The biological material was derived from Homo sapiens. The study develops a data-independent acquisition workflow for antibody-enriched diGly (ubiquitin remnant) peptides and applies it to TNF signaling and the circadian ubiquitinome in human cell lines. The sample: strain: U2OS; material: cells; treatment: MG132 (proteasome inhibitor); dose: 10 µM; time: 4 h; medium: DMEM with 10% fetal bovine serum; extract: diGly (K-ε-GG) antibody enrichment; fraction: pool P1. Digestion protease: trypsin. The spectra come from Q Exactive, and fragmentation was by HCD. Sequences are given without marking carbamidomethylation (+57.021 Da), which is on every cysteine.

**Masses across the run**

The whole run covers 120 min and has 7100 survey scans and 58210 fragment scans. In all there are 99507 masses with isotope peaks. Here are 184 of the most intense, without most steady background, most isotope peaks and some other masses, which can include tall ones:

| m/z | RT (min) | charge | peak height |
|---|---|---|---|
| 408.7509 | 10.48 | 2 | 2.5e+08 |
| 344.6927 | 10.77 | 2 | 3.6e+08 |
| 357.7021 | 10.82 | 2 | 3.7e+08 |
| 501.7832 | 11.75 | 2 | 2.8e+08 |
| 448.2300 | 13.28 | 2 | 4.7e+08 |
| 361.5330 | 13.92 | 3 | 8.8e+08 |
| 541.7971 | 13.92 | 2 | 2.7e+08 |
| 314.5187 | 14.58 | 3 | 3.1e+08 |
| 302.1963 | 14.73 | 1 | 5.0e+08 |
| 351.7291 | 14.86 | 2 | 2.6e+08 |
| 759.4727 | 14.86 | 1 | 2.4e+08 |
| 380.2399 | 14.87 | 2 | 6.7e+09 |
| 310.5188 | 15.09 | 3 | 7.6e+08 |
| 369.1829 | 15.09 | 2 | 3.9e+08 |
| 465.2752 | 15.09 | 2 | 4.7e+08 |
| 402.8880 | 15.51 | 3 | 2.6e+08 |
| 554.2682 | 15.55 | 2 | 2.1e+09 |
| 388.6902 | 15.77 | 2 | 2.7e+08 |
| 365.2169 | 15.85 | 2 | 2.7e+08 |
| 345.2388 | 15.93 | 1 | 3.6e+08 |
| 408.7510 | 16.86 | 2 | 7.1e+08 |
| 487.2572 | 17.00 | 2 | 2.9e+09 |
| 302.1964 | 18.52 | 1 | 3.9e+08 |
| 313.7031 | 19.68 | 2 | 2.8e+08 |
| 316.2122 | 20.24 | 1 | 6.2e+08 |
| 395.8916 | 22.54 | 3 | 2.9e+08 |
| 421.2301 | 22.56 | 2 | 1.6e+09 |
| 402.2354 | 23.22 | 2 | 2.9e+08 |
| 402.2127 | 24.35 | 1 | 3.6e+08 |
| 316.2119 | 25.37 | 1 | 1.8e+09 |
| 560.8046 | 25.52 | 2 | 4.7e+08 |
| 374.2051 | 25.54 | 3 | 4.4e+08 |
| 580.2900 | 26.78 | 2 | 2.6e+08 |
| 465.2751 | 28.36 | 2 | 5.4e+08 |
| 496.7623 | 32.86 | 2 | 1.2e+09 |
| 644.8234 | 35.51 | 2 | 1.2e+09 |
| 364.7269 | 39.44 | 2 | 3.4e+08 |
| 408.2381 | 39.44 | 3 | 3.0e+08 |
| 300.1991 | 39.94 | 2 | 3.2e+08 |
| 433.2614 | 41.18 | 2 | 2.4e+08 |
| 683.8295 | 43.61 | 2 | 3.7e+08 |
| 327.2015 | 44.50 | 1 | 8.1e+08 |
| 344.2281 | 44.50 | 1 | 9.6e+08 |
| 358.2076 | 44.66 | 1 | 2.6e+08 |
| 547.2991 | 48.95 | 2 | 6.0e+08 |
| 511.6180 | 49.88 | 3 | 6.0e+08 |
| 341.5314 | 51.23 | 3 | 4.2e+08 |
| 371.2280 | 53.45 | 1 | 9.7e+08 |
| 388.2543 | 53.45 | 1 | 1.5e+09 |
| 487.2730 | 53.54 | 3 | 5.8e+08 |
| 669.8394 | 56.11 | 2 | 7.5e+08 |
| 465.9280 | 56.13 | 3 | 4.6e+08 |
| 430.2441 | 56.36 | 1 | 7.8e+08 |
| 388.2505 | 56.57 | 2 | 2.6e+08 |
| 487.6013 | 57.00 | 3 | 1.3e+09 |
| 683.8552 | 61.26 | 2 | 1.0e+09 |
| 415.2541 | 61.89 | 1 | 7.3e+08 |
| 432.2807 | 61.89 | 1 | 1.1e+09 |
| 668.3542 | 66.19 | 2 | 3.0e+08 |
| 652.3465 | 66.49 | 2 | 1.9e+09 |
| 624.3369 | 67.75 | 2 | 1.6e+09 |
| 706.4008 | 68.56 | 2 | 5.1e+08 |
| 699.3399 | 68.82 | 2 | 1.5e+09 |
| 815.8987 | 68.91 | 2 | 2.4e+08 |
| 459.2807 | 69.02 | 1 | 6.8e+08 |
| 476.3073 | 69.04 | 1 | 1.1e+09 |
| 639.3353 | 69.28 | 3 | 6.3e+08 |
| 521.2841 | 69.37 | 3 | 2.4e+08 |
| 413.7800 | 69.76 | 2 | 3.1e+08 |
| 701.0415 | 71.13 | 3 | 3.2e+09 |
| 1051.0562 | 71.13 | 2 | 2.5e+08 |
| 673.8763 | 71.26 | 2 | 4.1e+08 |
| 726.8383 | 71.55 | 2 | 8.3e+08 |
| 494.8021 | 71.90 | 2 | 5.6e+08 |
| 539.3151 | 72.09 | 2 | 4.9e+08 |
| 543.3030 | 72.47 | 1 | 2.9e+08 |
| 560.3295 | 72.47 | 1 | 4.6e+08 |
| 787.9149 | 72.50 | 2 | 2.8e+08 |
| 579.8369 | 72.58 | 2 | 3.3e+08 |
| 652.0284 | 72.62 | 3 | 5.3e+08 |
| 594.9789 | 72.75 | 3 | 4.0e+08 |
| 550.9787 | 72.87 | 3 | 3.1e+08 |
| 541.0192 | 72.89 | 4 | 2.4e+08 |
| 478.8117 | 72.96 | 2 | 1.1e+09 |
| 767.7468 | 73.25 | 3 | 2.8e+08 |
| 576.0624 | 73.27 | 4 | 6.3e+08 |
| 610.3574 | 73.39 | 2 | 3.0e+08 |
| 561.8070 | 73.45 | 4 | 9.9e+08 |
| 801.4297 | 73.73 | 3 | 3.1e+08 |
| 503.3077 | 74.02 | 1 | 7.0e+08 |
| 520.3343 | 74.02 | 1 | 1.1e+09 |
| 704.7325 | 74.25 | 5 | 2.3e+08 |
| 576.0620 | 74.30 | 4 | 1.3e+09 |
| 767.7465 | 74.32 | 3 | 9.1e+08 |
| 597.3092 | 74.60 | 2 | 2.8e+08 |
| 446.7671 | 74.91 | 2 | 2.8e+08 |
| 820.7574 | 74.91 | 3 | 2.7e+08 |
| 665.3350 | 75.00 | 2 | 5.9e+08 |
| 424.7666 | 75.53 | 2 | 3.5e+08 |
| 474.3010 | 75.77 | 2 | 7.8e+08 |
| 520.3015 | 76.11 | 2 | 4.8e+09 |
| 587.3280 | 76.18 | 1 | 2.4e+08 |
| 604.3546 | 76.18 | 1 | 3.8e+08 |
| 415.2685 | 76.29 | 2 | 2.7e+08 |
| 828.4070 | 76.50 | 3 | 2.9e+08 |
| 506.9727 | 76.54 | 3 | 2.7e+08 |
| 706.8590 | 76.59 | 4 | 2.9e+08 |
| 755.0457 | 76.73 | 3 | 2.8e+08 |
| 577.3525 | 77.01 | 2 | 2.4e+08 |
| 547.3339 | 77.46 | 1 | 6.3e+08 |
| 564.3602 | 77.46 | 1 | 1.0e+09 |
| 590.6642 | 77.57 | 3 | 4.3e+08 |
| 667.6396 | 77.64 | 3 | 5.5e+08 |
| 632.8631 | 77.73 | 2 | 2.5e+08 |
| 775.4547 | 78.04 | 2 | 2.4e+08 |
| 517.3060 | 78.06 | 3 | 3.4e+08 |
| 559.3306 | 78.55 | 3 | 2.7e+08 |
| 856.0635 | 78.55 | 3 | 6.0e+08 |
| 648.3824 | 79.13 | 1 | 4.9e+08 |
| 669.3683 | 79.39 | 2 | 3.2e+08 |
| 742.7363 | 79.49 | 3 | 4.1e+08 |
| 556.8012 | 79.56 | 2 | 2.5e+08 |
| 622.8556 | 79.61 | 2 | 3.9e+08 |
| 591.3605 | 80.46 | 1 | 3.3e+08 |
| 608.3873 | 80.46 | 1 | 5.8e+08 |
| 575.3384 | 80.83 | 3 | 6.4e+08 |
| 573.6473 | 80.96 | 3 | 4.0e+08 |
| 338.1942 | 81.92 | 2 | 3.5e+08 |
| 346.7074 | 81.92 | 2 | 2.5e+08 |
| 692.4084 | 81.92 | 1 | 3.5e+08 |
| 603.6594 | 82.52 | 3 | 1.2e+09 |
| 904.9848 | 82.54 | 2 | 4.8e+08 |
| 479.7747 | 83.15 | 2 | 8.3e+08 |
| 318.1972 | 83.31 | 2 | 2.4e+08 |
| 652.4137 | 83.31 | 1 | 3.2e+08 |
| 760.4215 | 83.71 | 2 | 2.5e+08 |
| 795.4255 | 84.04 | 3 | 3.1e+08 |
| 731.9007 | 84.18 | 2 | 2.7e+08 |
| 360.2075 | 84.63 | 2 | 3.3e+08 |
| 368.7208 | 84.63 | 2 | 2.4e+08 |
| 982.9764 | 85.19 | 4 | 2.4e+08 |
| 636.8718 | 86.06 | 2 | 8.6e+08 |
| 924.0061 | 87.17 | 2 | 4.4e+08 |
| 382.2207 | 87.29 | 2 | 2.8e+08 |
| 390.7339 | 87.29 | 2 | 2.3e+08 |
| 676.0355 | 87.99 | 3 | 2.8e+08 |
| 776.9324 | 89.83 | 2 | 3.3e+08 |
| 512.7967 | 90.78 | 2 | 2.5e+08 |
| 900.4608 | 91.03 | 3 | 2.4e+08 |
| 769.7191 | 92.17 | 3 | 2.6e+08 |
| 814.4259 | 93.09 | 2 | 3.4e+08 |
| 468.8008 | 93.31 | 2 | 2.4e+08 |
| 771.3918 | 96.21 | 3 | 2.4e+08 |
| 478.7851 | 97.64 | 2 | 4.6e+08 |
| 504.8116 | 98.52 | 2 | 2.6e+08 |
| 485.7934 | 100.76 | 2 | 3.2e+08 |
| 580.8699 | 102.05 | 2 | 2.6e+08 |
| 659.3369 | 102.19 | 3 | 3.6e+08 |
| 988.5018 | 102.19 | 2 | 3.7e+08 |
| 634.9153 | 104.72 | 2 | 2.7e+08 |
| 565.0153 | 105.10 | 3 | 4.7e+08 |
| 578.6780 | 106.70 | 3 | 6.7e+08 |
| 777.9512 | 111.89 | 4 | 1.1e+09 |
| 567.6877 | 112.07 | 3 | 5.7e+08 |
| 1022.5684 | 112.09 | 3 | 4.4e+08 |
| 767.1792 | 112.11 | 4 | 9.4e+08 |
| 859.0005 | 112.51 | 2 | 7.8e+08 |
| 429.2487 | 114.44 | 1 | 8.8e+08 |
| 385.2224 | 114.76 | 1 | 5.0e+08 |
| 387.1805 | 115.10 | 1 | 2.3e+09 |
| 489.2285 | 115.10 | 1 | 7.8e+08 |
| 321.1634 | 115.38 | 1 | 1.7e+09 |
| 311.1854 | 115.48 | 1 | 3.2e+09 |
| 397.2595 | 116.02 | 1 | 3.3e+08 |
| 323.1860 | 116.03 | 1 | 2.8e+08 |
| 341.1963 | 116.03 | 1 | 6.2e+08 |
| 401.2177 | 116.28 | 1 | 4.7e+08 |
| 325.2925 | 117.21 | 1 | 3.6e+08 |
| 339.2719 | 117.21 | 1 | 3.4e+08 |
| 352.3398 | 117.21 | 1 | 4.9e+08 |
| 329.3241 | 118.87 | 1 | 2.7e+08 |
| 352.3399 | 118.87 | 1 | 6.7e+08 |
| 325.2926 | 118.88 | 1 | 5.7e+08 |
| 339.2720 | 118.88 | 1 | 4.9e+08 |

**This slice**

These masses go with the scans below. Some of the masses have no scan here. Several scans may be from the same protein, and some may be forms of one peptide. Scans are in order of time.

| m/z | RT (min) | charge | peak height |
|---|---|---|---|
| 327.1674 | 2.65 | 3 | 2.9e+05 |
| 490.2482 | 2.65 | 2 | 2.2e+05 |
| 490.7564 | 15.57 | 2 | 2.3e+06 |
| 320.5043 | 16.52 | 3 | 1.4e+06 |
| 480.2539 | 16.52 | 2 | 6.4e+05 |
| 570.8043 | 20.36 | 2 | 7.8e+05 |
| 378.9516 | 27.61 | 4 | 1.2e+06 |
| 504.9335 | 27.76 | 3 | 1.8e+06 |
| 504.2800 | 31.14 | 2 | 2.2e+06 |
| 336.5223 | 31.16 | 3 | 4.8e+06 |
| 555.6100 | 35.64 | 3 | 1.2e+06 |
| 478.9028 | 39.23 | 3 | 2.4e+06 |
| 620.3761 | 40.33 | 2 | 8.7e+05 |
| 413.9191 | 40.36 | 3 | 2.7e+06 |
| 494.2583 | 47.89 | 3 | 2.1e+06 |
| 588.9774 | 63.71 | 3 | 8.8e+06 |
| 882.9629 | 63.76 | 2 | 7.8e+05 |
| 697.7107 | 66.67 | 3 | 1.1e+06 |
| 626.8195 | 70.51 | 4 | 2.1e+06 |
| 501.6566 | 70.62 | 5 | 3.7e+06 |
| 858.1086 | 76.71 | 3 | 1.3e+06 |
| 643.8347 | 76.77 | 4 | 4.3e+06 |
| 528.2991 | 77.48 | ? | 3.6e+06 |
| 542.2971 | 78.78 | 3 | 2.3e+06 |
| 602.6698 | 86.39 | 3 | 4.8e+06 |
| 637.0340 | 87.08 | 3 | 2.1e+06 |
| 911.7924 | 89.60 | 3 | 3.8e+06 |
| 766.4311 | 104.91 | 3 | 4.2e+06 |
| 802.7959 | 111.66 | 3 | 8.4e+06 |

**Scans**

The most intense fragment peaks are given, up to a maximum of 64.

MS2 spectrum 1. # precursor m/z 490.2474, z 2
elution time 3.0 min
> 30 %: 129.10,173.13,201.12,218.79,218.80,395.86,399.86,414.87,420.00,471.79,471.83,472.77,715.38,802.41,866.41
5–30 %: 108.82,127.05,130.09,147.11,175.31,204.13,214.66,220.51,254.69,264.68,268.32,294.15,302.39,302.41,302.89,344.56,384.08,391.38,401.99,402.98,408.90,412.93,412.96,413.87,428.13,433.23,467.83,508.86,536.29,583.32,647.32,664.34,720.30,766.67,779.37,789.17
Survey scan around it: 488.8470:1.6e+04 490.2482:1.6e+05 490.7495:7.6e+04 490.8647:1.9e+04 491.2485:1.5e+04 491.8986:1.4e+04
Proposed peptide: ISDQK[GG]M[Oxidation]K [99%]
Fragment ions:
129.10  y(1)-H2O
130.09  y(1)-NH3
147.11  y(1)
173.13  a(2)
201.12  b(2)
294.15  y(2)
536.29  y(3)
647.32  y(4)-NH3
664.34  y(4)
715.38  y(5)-CH4SO
779.37  y(5)
802.41  y(6)-CH4SO
866.41  y(6)

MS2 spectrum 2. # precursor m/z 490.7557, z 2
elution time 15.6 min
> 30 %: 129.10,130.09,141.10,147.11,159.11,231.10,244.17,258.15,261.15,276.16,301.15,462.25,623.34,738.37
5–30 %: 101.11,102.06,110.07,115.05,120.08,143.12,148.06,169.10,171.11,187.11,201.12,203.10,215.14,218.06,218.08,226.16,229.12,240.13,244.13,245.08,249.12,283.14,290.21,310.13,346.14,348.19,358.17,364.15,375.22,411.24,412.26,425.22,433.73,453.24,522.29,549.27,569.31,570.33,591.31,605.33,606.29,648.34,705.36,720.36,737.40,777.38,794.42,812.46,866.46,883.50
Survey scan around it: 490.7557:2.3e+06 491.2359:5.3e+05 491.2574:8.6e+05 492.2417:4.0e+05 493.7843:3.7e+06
Proposed peptide: K[GG]DTFVEK [99%]
Fragment ions:
101.11  imm(K)
102.06  imm(E)
120.08  imm(F)
129.10  y(1)-H2O
130.09  y(1)-NH3
147.11  y(1)
258.15  y(2)-H2O
276.16  y(2)
346.14  internal-DTF-H2O
348.19  internal-TFV
358.17  b(2)
364.15  internal-DTF
375.22  y(3)
522.29  y(4)
605.33  y(5)-H2O
606.29  b(4)
623.34  y(5)
705.36  b(5)
720.36  y(6)-H2O
738.37  y(6)

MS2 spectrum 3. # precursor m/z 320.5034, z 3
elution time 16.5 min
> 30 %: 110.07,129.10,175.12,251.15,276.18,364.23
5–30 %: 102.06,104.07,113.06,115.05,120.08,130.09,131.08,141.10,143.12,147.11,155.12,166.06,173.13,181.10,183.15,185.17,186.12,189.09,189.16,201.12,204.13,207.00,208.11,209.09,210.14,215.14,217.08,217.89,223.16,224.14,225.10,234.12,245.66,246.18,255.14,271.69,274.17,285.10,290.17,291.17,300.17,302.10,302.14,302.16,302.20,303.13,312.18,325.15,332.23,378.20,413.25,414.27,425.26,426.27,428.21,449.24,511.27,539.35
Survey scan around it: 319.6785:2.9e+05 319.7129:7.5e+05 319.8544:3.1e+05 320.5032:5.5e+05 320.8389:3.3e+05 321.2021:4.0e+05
Proposed peptide: LHLM[Oxidation]ASSGK [99%]
Fragment ions:
110.07  imm(H)
129.10  y(1)-H2O
130.09  y(1)-NH3
147.11  y(1)
186.12  y(2)-H2O
204.13  y(2)
223.16  a(2)
251.15  b(2)
291.17  y(3)
364.23  b(3)
378.20  y(4)
449.24  y(5)
511.27  b(4)

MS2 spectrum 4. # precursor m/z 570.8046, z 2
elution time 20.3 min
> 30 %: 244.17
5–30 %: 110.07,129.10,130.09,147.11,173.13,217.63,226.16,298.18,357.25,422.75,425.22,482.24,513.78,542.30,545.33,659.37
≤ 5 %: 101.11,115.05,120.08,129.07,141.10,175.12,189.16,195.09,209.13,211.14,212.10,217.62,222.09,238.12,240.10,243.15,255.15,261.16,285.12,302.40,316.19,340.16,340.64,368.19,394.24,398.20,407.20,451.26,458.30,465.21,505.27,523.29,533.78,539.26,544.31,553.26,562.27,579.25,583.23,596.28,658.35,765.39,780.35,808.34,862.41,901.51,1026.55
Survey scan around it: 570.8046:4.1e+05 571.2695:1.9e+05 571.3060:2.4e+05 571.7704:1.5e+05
Proposed peptide: [Gln->pyro-Glu]-QQK[GG]NSTLPK [99%]
Fragment ions:
101.11  imm(K)
129.10  y(1)-H2O
130.09  y(1)-NH3
147.11  y(1)
211.14  internal-LP
212.10  a(2)
222.09  b(2)-H2O
226.16  y(2)-H2O
240.10  b(2)
244.17  y(2)
357.25  y(3)
451.26  y(7)++
458.30  y(4)
465.21  b(3)-NH3
482.24  b(3)
545.33  y(5)
579.25  b(4)-NH3
596.28  b(4)
659.37  y(6)
901.51  y(7)

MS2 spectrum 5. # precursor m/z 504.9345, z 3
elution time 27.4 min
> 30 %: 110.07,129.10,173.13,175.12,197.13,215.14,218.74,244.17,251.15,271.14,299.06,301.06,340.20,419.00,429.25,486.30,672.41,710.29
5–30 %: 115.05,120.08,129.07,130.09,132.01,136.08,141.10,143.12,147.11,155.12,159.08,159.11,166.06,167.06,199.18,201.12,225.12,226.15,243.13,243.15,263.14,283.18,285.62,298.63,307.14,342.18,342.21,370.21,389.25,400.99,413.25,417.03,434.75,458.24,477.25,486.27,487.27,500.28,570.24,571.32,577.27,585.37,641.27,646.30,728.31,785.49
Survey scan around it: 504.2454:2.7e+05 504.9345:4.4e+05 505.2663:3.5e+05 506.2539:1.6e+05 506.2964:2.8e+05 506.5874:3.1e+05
Proposed peptide: IHGM[Oxidation]DASISVK[GG]PK [99%]
Fragment ions:
110.07  imm(H)
129.10  y(1)-H2O
130.09  y(1)-NH3
147.11  y(1)
226.15  y(2)-H2O
244.17  y(2)
251.15  b(2)
285.62  b(5)++
429.25  internal-SVK[GG]
486.30  y(3)
570.24  b(5)
577.27  b(6)-CH4SO
585.37  y(4)
641.27  b(6)
672.41  y(5)
710.29  b(7)-H2O
728.31  b(7)
785.49  y(6)

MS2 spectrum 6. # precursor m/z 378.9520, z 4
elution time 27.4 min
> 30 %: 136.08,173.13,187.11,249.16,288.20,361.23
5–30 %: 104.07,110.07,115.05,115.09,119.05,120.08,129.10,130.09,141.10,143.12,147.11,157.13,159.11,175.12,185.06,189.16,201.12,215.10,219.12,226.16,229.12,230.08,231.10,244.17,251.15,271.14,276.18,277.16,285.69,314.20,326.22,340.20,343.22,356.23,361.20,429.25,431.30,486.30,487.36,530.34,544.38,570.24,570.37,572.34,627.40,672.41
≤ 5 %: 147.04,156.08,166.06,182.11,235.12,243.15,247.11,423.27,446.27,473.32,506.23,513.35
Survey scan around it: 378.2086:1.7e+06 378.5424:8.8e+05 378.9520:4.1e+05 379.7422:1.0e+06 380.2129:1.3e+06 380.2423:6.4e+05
Same neutral mass as scan 5, at another charge and at about the same time. The peaks in common include that scan's b(2), b(5), y(1), y(2), y(3) and y(5).
Proposed peptide: IHGM[Oxidation]DASISVK[GG]PK [90%]
Fragment ions:
110.07  imm(H)
129.10  y(1)-H2O
130.09  y(1)-NH3
147.11  y(1)
226.16  y(2)-H2O
244.17  y(2)
251.15  b(2)
486.30  y(3)
570.24  b(5)
672.41  y(5)

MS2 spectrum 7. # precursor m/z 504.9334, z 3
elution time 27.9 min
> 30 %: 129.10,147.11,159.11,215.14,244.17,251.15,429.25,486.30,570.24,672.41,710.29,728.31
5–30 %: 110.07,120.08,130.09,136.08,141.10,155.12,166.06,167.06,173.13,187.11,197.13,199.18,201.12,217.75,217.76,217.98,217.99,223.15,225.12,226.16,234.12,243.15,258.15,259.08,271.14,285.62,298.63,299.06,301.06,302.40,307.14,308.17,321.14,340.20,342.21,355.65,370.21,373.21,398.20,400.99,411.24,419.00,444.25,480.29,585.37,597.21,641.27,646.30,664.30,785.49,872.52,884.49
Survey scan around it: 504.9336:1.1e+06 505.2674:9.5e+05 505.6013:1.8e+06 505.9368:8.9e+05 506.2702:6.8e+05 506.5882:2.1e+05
The same neutral mass as scan 6, at another charge and at about the same time. Shared peaks include that scan's b(2), b(5), y(1), y(2), y(3) and y(5).
Proposed peptide: IHGM[Oxidation]DASISVK[GG]PK [99%]
Fragment ions:
110.07  imm(H)
129.10  y(1)-H2O
130.09  y(1)-NH3
147.11  y(1)
159.11  internal-SV-CO
173.13  internal-SI-CO
187.11  internal-SV
201.12  internal-SI
223.15  a(2)
226.16  y(2)-H2O
244.17  y(2)
251.15  b(2)
285.62  b(5)++
308.17  b(3)
321.14  b(6)++
340.20  internal-K[GG]P
342.21  internal-VK[GG]
355.65  b(7)-H2O++
411.24  internal-SVK[GG]-H2O
429.25  internal-SVK[GG]
486.30  y(3)
570.24  b(5)
585.37  y(4)
641.27  b(6)
664.30  b(7)-CH4SO
672.41  y(5)
710.29  b(7)-H2O
728.31  b(7)
785.49  y(6)
872.52  y(7)

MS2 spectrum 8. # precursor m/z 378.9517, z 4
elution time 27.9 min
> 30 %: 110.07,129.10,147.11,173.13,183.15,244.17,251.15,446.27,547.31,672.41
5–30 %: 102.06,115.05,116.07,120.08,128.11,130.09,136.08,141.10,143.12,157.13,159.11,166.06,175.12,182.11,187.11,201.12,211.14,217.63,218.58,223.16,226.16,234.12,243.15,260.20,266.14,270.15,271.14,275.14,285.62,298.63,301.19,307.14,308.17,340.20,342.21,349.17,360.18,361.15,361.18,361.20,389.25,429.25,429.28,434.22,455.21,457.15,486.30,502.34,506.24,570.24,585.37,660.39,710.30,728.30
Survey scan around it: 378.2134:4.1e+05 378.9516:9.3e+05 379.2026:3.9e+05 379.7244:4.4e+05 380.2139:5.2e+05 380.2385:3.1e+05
The same neutral mass as scan 7, in a different charge state and at about the same time. Shared peaks include that scan's b(5), b(5)++, b(7), y(1), y(2), y(3), y(4) and y(5).
Proposed peptide: IHGM[Oxidation]DASISVK[GG]PK [99%]
Fragment ions:
110.07  imm(H)
129.10  y(1)-H2O
130.09  y(1)-NH3
147.11  y(1)
223.16  a(2)
226.16  y(2)-H2O
244.17  y(2)
251.15  b(2)
285.62  b(5)++
308.17  b(3)
429.25  internal-SVK[GG]
455.21  b(4)
457.15  internal-HGM[Oxidation]D
486.30  y(3)
506.24  b(5)-CH4SO
570.24  b(5)
585.37  y(4)
672.41  y(5)
710.30  b(7)-H2O
728.30  b(7)

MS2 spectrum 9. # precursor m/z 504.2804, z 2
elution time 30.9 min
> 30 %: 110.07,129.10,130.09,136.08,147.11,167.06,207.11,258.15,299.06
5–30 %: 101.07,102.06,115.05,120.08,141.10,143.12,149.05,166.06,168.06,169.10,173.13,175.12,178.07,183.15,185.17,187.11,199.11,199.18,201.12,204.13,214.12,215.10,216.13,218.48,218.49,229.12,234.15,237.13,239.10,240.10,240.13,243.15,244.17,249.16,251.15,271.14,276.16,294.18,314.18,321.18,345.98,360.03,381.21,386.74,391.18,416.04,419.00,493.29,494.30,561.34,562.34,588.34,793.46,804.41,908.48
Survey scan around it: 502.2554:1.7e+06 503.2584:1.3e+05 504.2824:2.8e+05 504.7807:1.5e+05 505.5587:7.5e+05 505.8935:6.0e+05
Proposed peptide: VDGK[GG]LSFK [99%]
Fragment ions:
120.08  imm(F)
129.10  y(1)-H2O
130.09  y(1)-NH3
147.11  y(1)
187.11  a(2)
215.10  b(2)
294.18  y(2)
381.21  y(3)
494.30  y(4)
793.46  y(6)
908.48  y(7)

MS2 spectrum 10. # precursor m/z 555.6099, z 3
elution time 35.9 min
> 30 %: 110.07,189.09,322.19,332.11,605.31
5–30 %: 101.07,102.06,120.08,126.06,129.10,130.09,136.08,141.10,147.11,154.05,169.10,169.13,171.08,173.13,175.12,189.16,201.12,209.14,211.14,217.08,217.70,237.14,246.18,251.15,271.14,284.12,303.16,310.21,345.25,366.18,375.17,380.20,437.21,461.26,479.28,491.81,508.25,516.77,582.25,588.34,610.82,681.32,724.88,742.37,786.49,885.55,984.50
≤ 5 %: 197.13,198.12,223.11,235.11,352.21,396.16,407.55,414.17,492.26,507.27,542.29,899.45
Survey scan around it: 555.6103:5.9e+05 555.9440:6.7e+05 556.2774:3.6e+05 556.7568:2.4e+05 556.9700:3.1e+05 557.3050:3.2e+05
Proposed peptide: SEDIHVK[GG]HPADFR [99%]
Fragment ions:
102.06  imm(E)
110.07  imm(H)
120.08  imm(F)
141.10  internal-PA-CO
169.10  internal-PA
175.12  y(1)
189.09  a(2)
209.14  internal-HV-CO
217.08  b(2)
237.14  internal-HV
251.15  internal-IH
284.12  internal-PAD
303.16  y(5)++
322.19  y(2)
332.11  b(3)
352.21  internal-K[GG]H-CO
366.18  internal-DIH
380.20  internal-K[GG]H
437.21  y(3)
479.28  internal-HVK[GG]
508.25  y(4)
542.29  y(8)++
582.25  b(5)
605.31  y(5)
610.82  y(9)++
681.32  b(6)
724.88  y(11)++
742.37  y(6)
984.50  y(7)

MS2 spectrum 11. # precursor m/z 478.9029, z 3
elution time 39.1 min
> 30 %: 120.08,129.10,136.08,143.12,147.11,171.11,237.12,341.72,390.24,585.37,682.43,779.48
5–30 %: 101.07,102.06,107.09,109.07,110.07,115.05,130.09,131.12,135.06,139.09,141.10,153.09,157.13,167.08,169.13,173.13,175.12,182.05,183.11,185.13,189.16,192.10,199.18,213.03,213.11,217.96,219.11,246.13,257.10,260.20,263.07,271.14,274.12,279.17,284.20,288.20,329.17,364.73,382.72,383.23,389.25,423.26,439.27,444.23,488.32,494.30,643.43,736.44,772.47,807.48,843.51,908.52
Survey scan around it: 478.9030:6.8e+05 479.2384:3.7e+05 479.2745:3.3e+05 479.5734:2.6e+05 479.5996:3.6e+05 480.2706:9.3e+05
Proposed peptide: TYDM[Oxidation]TAK[GG]AYLK [99%]
Fragment ions:
129.10  y(1)-H2O
130.09  y(1)-NH3
136.08  imm(Y)
147.11  y(1)
237.12  a(2)
260.20  y(2)
423.26  y(3)
494.30  y(4)
736.44  y(5)
807.48  y(6)
908.52  y(7)

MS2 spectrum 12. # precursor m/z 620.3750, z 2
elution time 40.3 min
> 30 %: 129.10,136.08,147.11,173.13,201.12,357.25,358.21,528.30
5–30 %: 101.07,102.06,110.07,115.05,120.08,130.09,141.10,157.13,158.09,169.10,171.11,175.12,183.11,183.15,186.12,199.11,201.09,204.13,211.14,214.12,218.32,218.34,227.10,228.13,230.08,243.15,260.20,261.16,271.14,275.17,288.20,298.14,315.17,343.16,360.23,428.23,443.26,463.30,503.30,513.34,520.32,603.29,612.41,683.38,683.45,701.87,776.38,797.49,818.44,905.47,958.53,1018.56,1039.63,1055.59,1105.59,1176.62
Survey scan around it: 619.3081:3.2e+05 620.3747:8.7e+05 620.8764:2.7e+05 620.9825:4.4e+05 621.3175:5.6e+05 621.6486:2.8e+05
Proposed peptide: TVK[GG]NAVGVPIK [99%]
Fragment ions:
129.10  y(1)-H2O
130.09  y(1)-NH3
147.11  y(1)
173.13  a(2)
183.11  b(2)-H2O
201.12  b(2)
228.13  internal-AVG
260.20  y(2)
357.25  y(3)
428.23  internal-K[GG]NA
443.26  b(3)
513.34  y(5)
520.32  y(9)++
612.41  y(6)
683.45  y(7)
797.49  y(8)
1039.63  y(9)

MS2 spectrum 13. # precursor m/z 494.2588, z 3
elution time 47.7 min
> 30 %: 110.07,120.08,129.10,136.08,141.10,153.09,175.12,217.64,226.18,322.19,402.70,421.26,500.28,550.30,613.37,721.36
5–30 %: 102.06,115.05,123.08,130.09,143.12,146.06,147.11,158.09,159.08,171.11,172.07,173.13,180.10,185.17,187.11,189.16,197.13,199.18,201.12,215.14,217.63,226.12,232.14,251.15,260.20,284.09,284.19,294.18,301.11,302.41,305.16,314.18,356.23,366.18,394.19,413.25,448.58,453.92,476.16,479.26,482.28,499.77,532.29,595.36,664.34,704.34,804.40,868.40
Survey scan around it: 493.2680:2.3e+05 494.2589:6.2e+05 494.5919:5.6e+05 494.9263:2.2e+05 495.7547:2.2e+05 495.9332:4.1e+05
Proposed peptide: K[GG]AVSIM[Oxidation]GNEVFR [99%]
Fragment ions:
102.06  imm(E)
120.08  imm(F)
143.12  internal-AV-CO
158.09  y(1)-NH3
171.11  internal-AV
172.07  internal-GN
173.13  internal-SI-CO
175.12  y(1)
187.11  internal-VS
201.12  internal-SI
301.11  internal-GNE
305.16  y(2)-NH3
314.18  b(2)
322.19  y(2)
413.25  b(3)
421.26  y(3)
482.28  b(4)-H2O
500.28  b(4)
532.29  y(4)-H2O
550.30  y(4)
595.36  b(5)-H2O
613.37  b(5)
664.34  y(5)
704.34  y(6)-NH3
721.36  y(6)
804.40  y(7)-CH4SO
868.40  y(7)

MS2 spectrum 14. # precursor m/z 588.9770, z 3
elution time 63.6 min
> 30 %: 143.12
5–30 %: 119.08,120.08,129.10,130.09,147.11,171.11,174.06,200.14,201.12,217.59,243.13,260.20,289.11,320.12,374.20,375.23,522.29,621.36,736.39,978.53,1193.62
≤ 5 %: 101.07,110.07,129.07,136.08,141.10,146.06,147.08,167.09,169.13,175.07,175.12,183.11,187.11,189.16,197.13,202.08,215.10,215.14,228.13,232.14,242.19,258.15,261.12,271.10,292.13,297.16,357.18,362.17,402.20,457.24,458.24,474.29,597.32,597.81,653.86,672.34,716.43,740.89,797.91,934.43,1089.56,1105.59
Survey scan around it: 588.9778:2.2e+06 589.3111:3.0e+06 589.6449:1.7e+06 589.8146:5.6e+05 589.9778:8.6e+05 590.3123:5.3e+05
Proposed peptide: AVSSNISQK[GG]DVFDLK [99%]
Fragment ions:
101.07  imm(Q)
120.08  imm(F)
129.10  y(1)-H2O
130.09  y(1)-NH3
143.12  a(2)
147.08  internal-SS-CO
147.11  y(1)
171.11  b(2)
175.07  internal-SS
183.11  internal-IS-H2O
187.11  internal-VS
200.14  internal-NI-CO
201.12  internal-IS
202.08  internal-SN
215.10  internal-DV
228.13  internal-NI
242.19  y(2)-H2O
258.15  b(3)
260.20  y(2)
271.10  internal-SSN-H2O
289.11  internal-SSN
362.17  internal-DVF
375.23  y(3)
402.20  internal-SSNI
457.24  internal-K[GG]DV
458.24  internal-SQK[GG]
522.29  y(4)
597.32  y(9)++
621.36  y(5)
653.86  y(10)++
736.39  y(6)
797.91  y(13)++
978.53  y(7)
1089.56  y(8)-NH3
1193.62  y(9)

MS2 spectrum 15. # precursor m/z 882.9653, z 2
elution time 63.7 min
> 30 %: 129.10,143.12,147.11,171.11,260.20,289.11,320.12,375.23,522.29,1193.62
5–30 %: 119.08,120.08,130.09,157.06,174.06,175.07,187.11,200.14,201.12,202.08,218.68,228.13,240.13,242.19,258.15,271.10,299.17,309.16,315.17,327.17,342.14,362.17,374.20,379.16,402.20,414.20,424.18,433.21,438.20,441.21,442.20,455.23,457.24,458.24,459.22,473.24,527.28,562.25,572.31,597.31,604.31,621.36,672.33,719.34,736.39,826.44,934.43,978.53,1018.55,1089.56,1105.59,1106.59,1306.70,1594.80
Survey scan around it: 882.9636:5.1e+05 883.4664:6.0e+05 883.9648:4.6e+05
Same neutral mass as scan 14, in a different charge state and at about the same time. Shared peaks include that scan's y(2), y(3), y(4), y(5), y(6), y(7), y(9) and y(9)++.
Proposed peptide: AVSSNISQK[GG]DVFDLK [99%]
Fragment ions:
120.08  imm(F)
129.10  y(1)-H2O
130.09  y(1)-NH3
143.12  a(2)
147.11  y(1)
157.06  internal-SS-H2O
171.11  b(2)
175.07  internal-SS
187.11  internal-VS
200.14  internal-NI-CO
201.12  internal-IS
202.08  internal-SN
228.13  internal-NI
240.13  b(3)-H2O
242.19  y(2)-H2O
258.15  b(3)
260.20  y(2)
271.10  internal-SSN-H2O
289.11  internal-SSN
315.17  internal-SNI
327.17  b(4)-H2O
362.17  internal-DVF
375.23  y(3)
402.20  internal-SSNI
441.21  b(5)-H2O
442.20  b(5)-NH3
457.24  internal-K[GG]DV
458.24  internal-SQK[GG]
459.22  b(5)
522.29  y(4)
572.31  b(6)
597.31  y(9)++
604.31  internal-K[GG]DVF
621.36  y(5)
736.39  y(6)
978.53  y(7)
1089.56  y(8)-NH3
1106.59  y(8)
1193.62  y(9)
1306.70  y(10)
1594.80  y(13)

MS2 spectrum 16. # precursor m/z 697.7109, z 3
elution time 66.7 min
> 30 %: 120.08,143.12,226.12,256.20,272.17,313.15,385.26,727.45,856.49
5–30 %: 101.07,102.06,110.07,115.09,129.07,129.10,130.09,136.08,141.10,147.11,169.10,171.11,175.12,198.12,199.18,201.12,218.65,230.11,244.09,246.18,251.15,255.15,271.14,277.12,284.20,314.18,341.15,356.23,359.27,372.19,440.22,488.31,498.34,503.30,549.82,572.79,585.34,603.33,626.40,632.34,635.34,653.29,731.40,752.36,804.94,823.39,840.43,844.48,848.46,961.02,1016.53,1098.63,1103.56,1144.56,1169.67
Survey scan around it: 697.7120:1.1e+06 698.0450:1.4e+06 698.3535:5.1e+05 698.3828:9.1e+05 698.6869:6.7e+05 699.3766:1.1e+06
Proposed peptide: AVPQSPENVAK[GG]ETQILPR [99%]
Fragment ions:
101.07  imm(Q)
102.06  imm(E)
143.12  a(2)
171.11  b(2)
175.12  y(1)
198.12  internal-PQ-CO
226.12  internal-PQ
230.11  internal-TQ
244.09  internal-EN
255.15  y(2)-NH3
272.17  y(2)
313.15  internal-PQS
314.18  internal-AK[GG]
341.15  internal-PEN
372.19  internal-K[GG]E
385.26  y(3)
440.22  internal-PENV
498.34  y(4)
549.82  y(8)++
585.34  y(9)++
626.40  y(5)
653.29  internal-PQSPEN
727.45  y(6)
804.94  y(13)++
823.39  b(8)
848.46  y(14)++
856.49  y(7)
961.02  y(16)++
1098.63  y(8)
1169.67  y(9)

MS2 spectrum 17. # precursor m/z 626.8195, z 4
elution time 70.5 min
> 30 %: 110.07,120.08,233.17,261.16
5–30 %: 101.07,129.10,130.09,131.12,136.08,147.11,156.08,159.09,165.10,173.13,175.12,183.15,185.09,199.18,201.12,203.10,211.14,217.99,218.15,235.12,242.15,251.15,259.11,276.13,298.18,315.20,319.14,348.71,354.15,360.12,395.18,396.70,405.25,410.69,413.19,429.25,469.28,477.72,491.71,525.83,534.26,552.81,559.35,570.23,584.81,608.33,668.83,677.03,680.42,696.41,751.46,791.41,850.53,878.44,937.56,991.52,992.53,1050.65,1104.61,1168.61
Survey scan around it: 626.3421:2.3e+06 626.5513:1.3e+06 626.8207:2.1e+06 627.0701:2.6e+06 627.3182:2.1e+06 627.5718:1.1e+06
Proposed peptide: FQHPSTM[Oxidation]HILQPM[Oxidation]DIHVELAK [90%]
Fragment ions:
101.07  imm(Q)
110.07  imm(H)
120.08  imm(F)
129.10  y(1)-H2O
130.09  y(1)-NH3
147.11  y(1)
185.09  internal-PS
201.12  y(2)-NH3
218.15  y(2)
235.12  internal-HP
242.15  internal-LQ
251.15  internal-HI
259.11  b(2)-NH3
276.13  b(2)
348.71  y(6)++
360.12  internal-PM[Oxidation]D
395.18  b(3)-H2O
405.25  y(7)++
413.19  b(3)
491.71  b(8)++
552.81  y(10)-CH4SO++
559.35  y(5)
570.23  internal-PSTM[Oxidation]H
584.81  y(10)++
668.83  b(11)++
696.41  y(6)
1104.61  y(10)-CH4SO
1168.61  y(10)
Apparently also in the isolation window: TTISVAHLLAAR (2+, m/z 626.87): y(1) 175.12, b(2) 203.10, y(6) 680.42, y(7) 751.46, y(8) 850.53, y(9) 937.56, y(10) 1050.65

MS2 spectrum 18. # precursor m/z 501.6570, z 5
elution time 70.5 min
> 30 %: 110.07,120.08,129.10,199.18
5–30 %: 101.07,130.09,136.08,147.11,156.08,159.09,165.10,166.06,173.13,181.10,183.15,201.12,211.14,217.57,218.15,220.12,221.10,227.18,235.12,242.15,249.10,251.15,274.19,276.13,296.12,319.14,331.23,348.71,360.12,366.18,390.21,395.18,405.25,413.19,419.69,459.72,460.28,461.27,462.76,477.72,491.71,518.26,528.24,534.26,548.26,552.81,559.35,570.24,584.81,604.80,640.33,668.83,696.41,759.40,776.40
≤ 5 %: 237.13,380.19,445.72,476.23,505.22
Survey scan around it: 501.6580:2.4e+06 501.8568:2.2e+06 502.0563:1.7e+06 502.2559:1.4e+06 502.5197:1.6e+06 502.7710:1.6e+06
Same neutral mass as scan 17, in a different charge state and at about the same time. The peaks in common include that scan's b(11)++, y(1), y(2), y(5), y(6), y(6)++, y(7)++ and y(10)++.
Proposed peptide: FQHPSTM[Oxidation]HILQPM[Oxidation]DIHVELAK [99%]
Fragment ions:
101.07  imm(Q)
110.07  imm(H)
120.08  imm(F)
129.10  y(1)-H2O
130.09  y(1)-NH3
147.11  y(1)
199.18  internal-IL-CO
201.12  y(2)-NH3
218.15  y(2)
227.18  internal-IL
235.12  internal-HP
237.13  internal-HV
242.15  internal-LQ
251.15  internal-HI
276.13  b(2)
331.23  y(3)
348.71  y(6)++
360.12  internal-PM[Oxidation]D
366.18  internal-DIH
390.21  y(10)+++
395.18  b(3)-H2O
405.25  y(7)++
413.19  b(3)
460.28  y(4)
462.76  y(8)++
491.71  b(8)++
548.26  b(9)++
552.81  y(10)-CH4SO++
559.35  y(5)
570.24  internal-PSTM[Oxidation]H
584.81  y(10)++
604.80  b(10)++
640.33  y(11)-NH3++
668.83  b(11)++
696.41  y(6)

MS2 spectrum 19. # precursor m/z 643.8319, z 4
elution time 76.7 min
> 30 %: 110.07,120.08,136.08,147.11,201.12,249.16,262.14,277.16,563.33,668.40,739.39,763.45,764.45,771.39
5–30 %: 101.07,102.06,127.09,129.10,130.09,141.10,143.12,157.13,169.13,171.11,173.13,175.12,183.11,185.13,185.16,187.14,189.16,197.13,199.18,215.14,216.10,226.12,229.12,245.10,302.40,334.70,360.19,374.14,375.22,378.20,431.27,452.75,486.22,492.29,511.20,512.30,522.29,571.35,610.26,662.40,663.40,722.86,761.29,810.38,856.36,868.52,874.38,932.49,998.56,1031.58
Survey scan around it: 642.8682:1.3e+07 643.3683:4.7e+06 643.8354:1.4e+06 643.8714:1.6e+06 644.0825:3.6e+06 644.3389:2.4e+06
Proposed peptide: VENK[GG]FSLVPM[Oxidation]EHYSLPPVIDK [99%]
Fragment ions:
102.06  imm(E)
110.07  imm(H)
120.08  imm(F)
129.10  y(1)-H2O
130.09  y(1)-NH3
136.08  imm(Y)
147.11  y(1)
169.13  internal-VP-CO
197.13  internal-VP
201.12  a(2)
229.12  b(2)
245.10  internal-PM[Oxidation]
262.14  y(2)
334.70  y(6)++
374.14  internal-PM[Oxidation]E
375.22  y(3)
511.20  internal-PM[Oxidation]EH
522.29  internal-PPVID
571.35  y(5)
668.40  y(6)
722.86  y(12)++
761.29  internal-PM[Oxidation]EHYS
764.45  y(7)-NH3
868.52  y(8)
932.49  b(7)
1031.58  y(9)

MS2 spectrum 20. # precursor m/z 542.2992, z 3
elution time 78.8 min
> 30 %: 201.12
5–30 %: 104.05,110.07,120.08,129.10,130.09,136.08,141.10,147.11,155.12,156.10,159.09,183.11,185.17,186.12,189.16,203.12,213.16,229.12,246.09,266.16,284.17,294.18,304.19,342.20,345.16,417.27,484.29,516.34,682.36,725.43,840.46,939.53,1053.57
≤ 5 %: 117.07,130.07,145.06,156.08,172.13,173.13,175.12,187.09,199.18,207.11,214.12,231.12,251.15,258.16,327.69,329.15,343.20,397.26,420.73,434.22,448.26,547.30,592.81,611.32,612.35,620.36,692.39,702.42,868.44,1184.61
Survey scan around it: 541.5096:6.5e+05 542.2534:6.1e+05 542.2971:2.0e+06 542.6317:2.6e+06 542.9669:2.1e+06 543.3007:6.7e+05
Proposed peptide: DIIVMNVDLQSIHK [99%]
Fragment ions:
104.05  imm(M)
110.07  imm(H)
129.10  y(1)-H2O
130.09  y(1)-NH3
147.11  y(1)
185.17  internal-IV-CO
186.12  internal-NV-CO
201.12  a(2)
203.12  internal-VM-CO
213.16  internal-IV
214.12  internal-NV
229.12  b(2)
231.12  internal-VM
246.09  internal-MN
251.15  internal-IH
266.16  y(2)-H2O
284.17  y(2)
329.15  internal-NVD
342.20  b(3)
345.16  internal-VMN
397.26  y(3)
484.29  y(4)
592.81  y(10)++
612.35  y(5)
725.43  y(6)
840.46  y(7)
939.53  y(8)
1053.57  y(9)
1184.61  y(10)

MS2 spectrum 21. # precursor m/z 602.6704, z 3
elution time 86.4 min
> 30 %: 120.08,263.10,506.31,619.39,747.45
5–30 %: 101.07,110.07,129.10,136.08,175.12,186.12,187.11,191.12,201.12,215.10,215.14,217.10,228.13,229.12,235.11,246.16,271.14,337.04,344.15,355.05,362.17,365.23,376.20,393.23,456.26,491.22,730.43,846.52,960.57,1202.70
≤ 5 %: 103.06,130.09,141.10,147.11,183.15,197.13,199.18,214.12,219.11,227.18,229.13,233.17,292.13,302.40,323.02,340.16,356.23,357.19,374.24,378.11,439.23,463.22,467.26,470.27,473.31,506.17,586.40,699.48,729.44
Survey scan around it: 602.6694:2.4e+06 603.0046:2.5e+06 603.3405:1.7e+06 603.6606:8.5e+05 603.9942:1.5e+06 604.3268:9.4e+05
Proposed peptide: FDVEIK[GG]NVQLLFAR [99%]
Fragment ions:
101.07  imm(Q)
120.08  imm(F)
175.12  y(1)
186.12  internal-NV-CO
187.11  internal-DV-CO
191.12  internal-FA-CO
199.18  internal-LL-CO
201.12  internal-VE-CO
214.12  internal-NV
215.10  internal-DV
219.11  internal-FA
227.18  internal-LL
228.13  internal-VQ
229.12  internal-VE
229.13  y(2)-NH3
235.11  a(2)
246.16  y(2)
263.10  b(2)
344.15  internal-DVE
356.23  internal-IK[GG]
357.19  internal-K[GG]N
362.17  b(3)
374.24  internal-LLF
376.20  y(3)-NH3
393.23  y(3)
456.26  internal-K[GG]NV
463.22  a(4)
470.27  internal-IK[GG]N
491.22  b(4)
506.31  y(4)
619.39  y(5)
730.43  y(6)-NH3
747.45  y(6)
846.52  y(7)
960.57  y(8)
1202.70  y(9)

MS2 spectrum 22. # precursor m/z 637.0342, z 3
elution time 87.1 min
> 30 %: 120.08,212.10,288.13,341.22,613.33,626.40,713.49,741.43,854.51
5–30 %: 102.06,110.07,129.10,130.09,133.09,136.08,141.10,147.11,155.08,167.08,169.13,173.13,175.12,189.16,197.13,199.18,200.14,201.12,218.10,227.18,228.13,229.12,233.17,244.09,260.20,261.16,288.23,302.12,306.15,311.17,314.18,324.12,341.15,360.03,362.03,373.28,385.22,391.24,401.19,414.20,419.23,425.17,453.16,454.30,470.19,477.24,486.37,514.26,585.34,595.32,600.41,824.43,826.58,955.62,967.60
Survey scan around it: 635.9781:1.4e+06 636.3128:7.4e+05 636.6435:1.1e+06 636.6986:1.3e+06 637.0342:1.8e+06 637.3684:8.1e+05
Proposed peptide: K[GG]AAEVPNEELINLLLK as its M+1 isotope [99%]
Fragment ions:
102.06  imm(E)
129.10  y(1)-H2O
130.09  y(1)-NH3
147.11  y(1)
260.20  y(2)
311.17  internal-VPN
314.18  b(2)
341.15  internal-PNE
341.22  internal-LIN
373.28  y(3)
385.22  b(3)
454.30  internal-LINL
470.19  internal-PNEE
477.24  b(8)++
486.37  y(4)
514.26  b(4)
585.34  a(5)
595.32  b(5)-H2O
600.41  y(5)
613.33  b(5)
713.49  y(6)
824.43  b(7)
826.58  y(7)
955.62  y(8)

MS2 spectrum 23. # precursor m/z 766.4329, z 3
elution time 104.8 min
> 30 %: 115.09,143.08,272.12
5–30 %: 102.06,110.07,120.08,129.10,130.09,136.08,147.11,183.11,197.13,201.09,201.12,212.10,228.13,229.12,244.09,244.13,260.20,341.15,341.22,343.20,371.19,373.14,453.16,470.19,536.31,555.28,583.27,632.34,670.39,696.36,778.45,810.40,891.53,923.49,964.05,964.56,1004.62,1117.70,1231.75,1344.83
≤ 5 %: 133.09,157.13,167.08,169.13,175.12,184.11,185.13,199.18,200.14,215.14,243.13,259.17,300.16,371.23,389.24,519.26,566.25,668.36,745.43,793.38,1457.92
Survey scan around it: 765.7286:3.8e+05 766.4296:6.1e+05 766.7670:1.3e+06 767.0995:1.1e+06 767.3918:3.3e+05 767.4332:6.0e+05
Proposed peptide: AAEVPNEELINLLLK[GG]FEIK [99%]
Fragment ions:
102.06  imm(E)
115.09  a(2)
120.08  imm(F)
129.10  y(1)-H2O
130.09  y(1)-NH3
143.08  b(2)
147.11  y(1)
169.13  internal-VP-CO
184.11  internal-PN-CO
197.13  internal-VP
200.14  internal-IN-CO
201.09  internal-AE
201.12  internal-EV-CO
212.10  internal-PN
215.14  internal-EL-CO
228.13  internal-IN
229.12  internal-EV
243.13  internal-EL
244.09  internal-NE
244.13  a(3)
260.20  y(2)
272.12  b(3)
300.16  internal-AEV
341.15  internal-PNE
341.22  internal-LIN
343.20  a(4)
371.19  b(4)
371.23  y(3)-H2O
373.14  internal-NEE
389.24  y(3)
470.19  internal-PNEE
519.26  internal-K[GG]FE
536.31  y(4)
583.27  internal-PNEEL
632.34  internal-LK[GG]FE
696.36  internal-PNEELI
778.45  y(5)
891.53  y(6)
964.05  y(15)++
964.56  y(15)++ 13C
1004.62  y(7)
1117.70  y(8)
1231.75  y(9)
1344.83  y(10)
1457.92  y(11)

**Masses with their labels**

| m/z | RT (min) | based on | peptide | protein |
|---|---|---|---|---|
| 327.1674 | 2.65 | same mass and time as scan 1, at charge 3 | ISDQK[GG]M[Oxidation]K | VPS13C |
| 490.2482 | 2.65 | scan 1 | ISDQK[GG]M[Oxidation]K | VPS13C |
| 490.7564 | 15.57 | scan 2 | K[GG]DTFVEK | VPS13C |
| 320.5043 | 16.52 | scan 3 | LHLM[Oxidation]ASSGK | VPS13C |
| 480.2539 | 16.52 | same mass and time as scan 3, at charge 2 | LHLM[Oxidation]ASSGK | VPS13C |
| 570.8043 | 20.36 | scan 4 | [Gln->pyro-Glu]-QQK[GG]NSTLPK | VPS13C |
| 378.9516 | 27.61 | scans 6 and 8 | IHGM[Oxidation]DASISVK[GG]PK | VPS13C |
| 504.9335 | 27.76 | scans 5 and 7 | IHGM[Oxidation]DASISVK[GG]PK | VPS13C |
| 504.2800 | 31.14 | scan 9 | VDGK[GG]LSFK | VPS13C |
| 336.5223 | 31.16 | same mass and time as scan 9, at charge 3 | VDGK[GG]LSFK | VPS13C |
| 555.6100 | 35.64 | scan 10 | SEDIHVK[GG]HPADFR | VPS13C |
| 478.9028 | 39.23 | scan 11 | TYDM[Oxidation]TAK[GG]AYLK | VPS13C |
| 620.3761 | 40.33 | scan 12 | TVK[GG]NAVGVPIK | VPS13C |
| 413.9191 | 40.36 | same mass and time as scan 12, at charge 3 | TVK[GG]NAVGVPIK | VPS13C |
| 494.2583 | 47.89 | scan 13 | K[GG]AVSIM[Oxidation]GNEVFR | VPS13C |
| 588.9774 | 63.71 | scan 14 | AVSSNISQK[GG]DVFDLK | VPS13C |
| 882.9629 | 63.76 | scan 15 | AVSSNISQK[GG]DVFDLK | VPS13C |
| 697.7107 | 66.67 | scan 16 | AVPQSPENVAK[GG]ETQILPR | VPS13C |
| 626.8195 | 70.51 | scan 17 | FQHPSTM[Oxidation]HILQPM[Oxidation]DIHVELAK | VPS13C |
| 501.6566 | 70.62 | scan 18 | FQHPSTM[Oxidation]HILQPM[Oxidation]DIHVELAK | VPS13C |
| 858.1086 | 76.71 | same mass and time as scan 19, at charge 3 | VENK[GG]FSLVPM[Oxidation]EHYSLPPVIDK | VPS13C |
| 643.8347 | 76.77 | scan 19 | VENK[GG]FSLVPM[Oxidation]EHYSLPPVIDK | VPS13C |
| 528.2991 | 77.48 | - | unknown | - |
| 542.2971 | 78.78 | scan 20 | DIIVMNVDLQSIHK | VPS13C |
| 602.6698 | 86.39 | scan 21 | FDVEIK[GG]NVQLLFAR | VPS13C |
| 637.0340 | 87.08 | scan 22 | K[GG]AAEVPNEELINLLLK as its M+1 isotope | VPS13C |
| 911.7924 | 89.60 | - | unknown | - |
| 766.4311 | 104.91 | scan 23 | AAEVPNEELINLLLK[GG]FEIK | VPS13C |
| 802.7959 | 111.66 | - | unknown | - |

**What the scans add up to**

- Scans 1, 2, 3, 4, 5, 6, 7, 8, 9, 10, 11, 12, 13, 14, 15, 16, 17, 18, 19, 20, 21, 22 and 23: 18 peptides of Intermembrane lipid transfer protein VPS13C (VPS13C, Q709C8). These scans cover residues 179-185, 749-762, 772-792, 817-823, 899-918, 1063-1071, 1145-1156, 1465-1475, 1586-1600, 1624-1636, 1646-1659, 1692-1699, 1786-1806, 1974-1982, 2067-2084, 2425-2435 and 2786-2798 of its 3753 residues.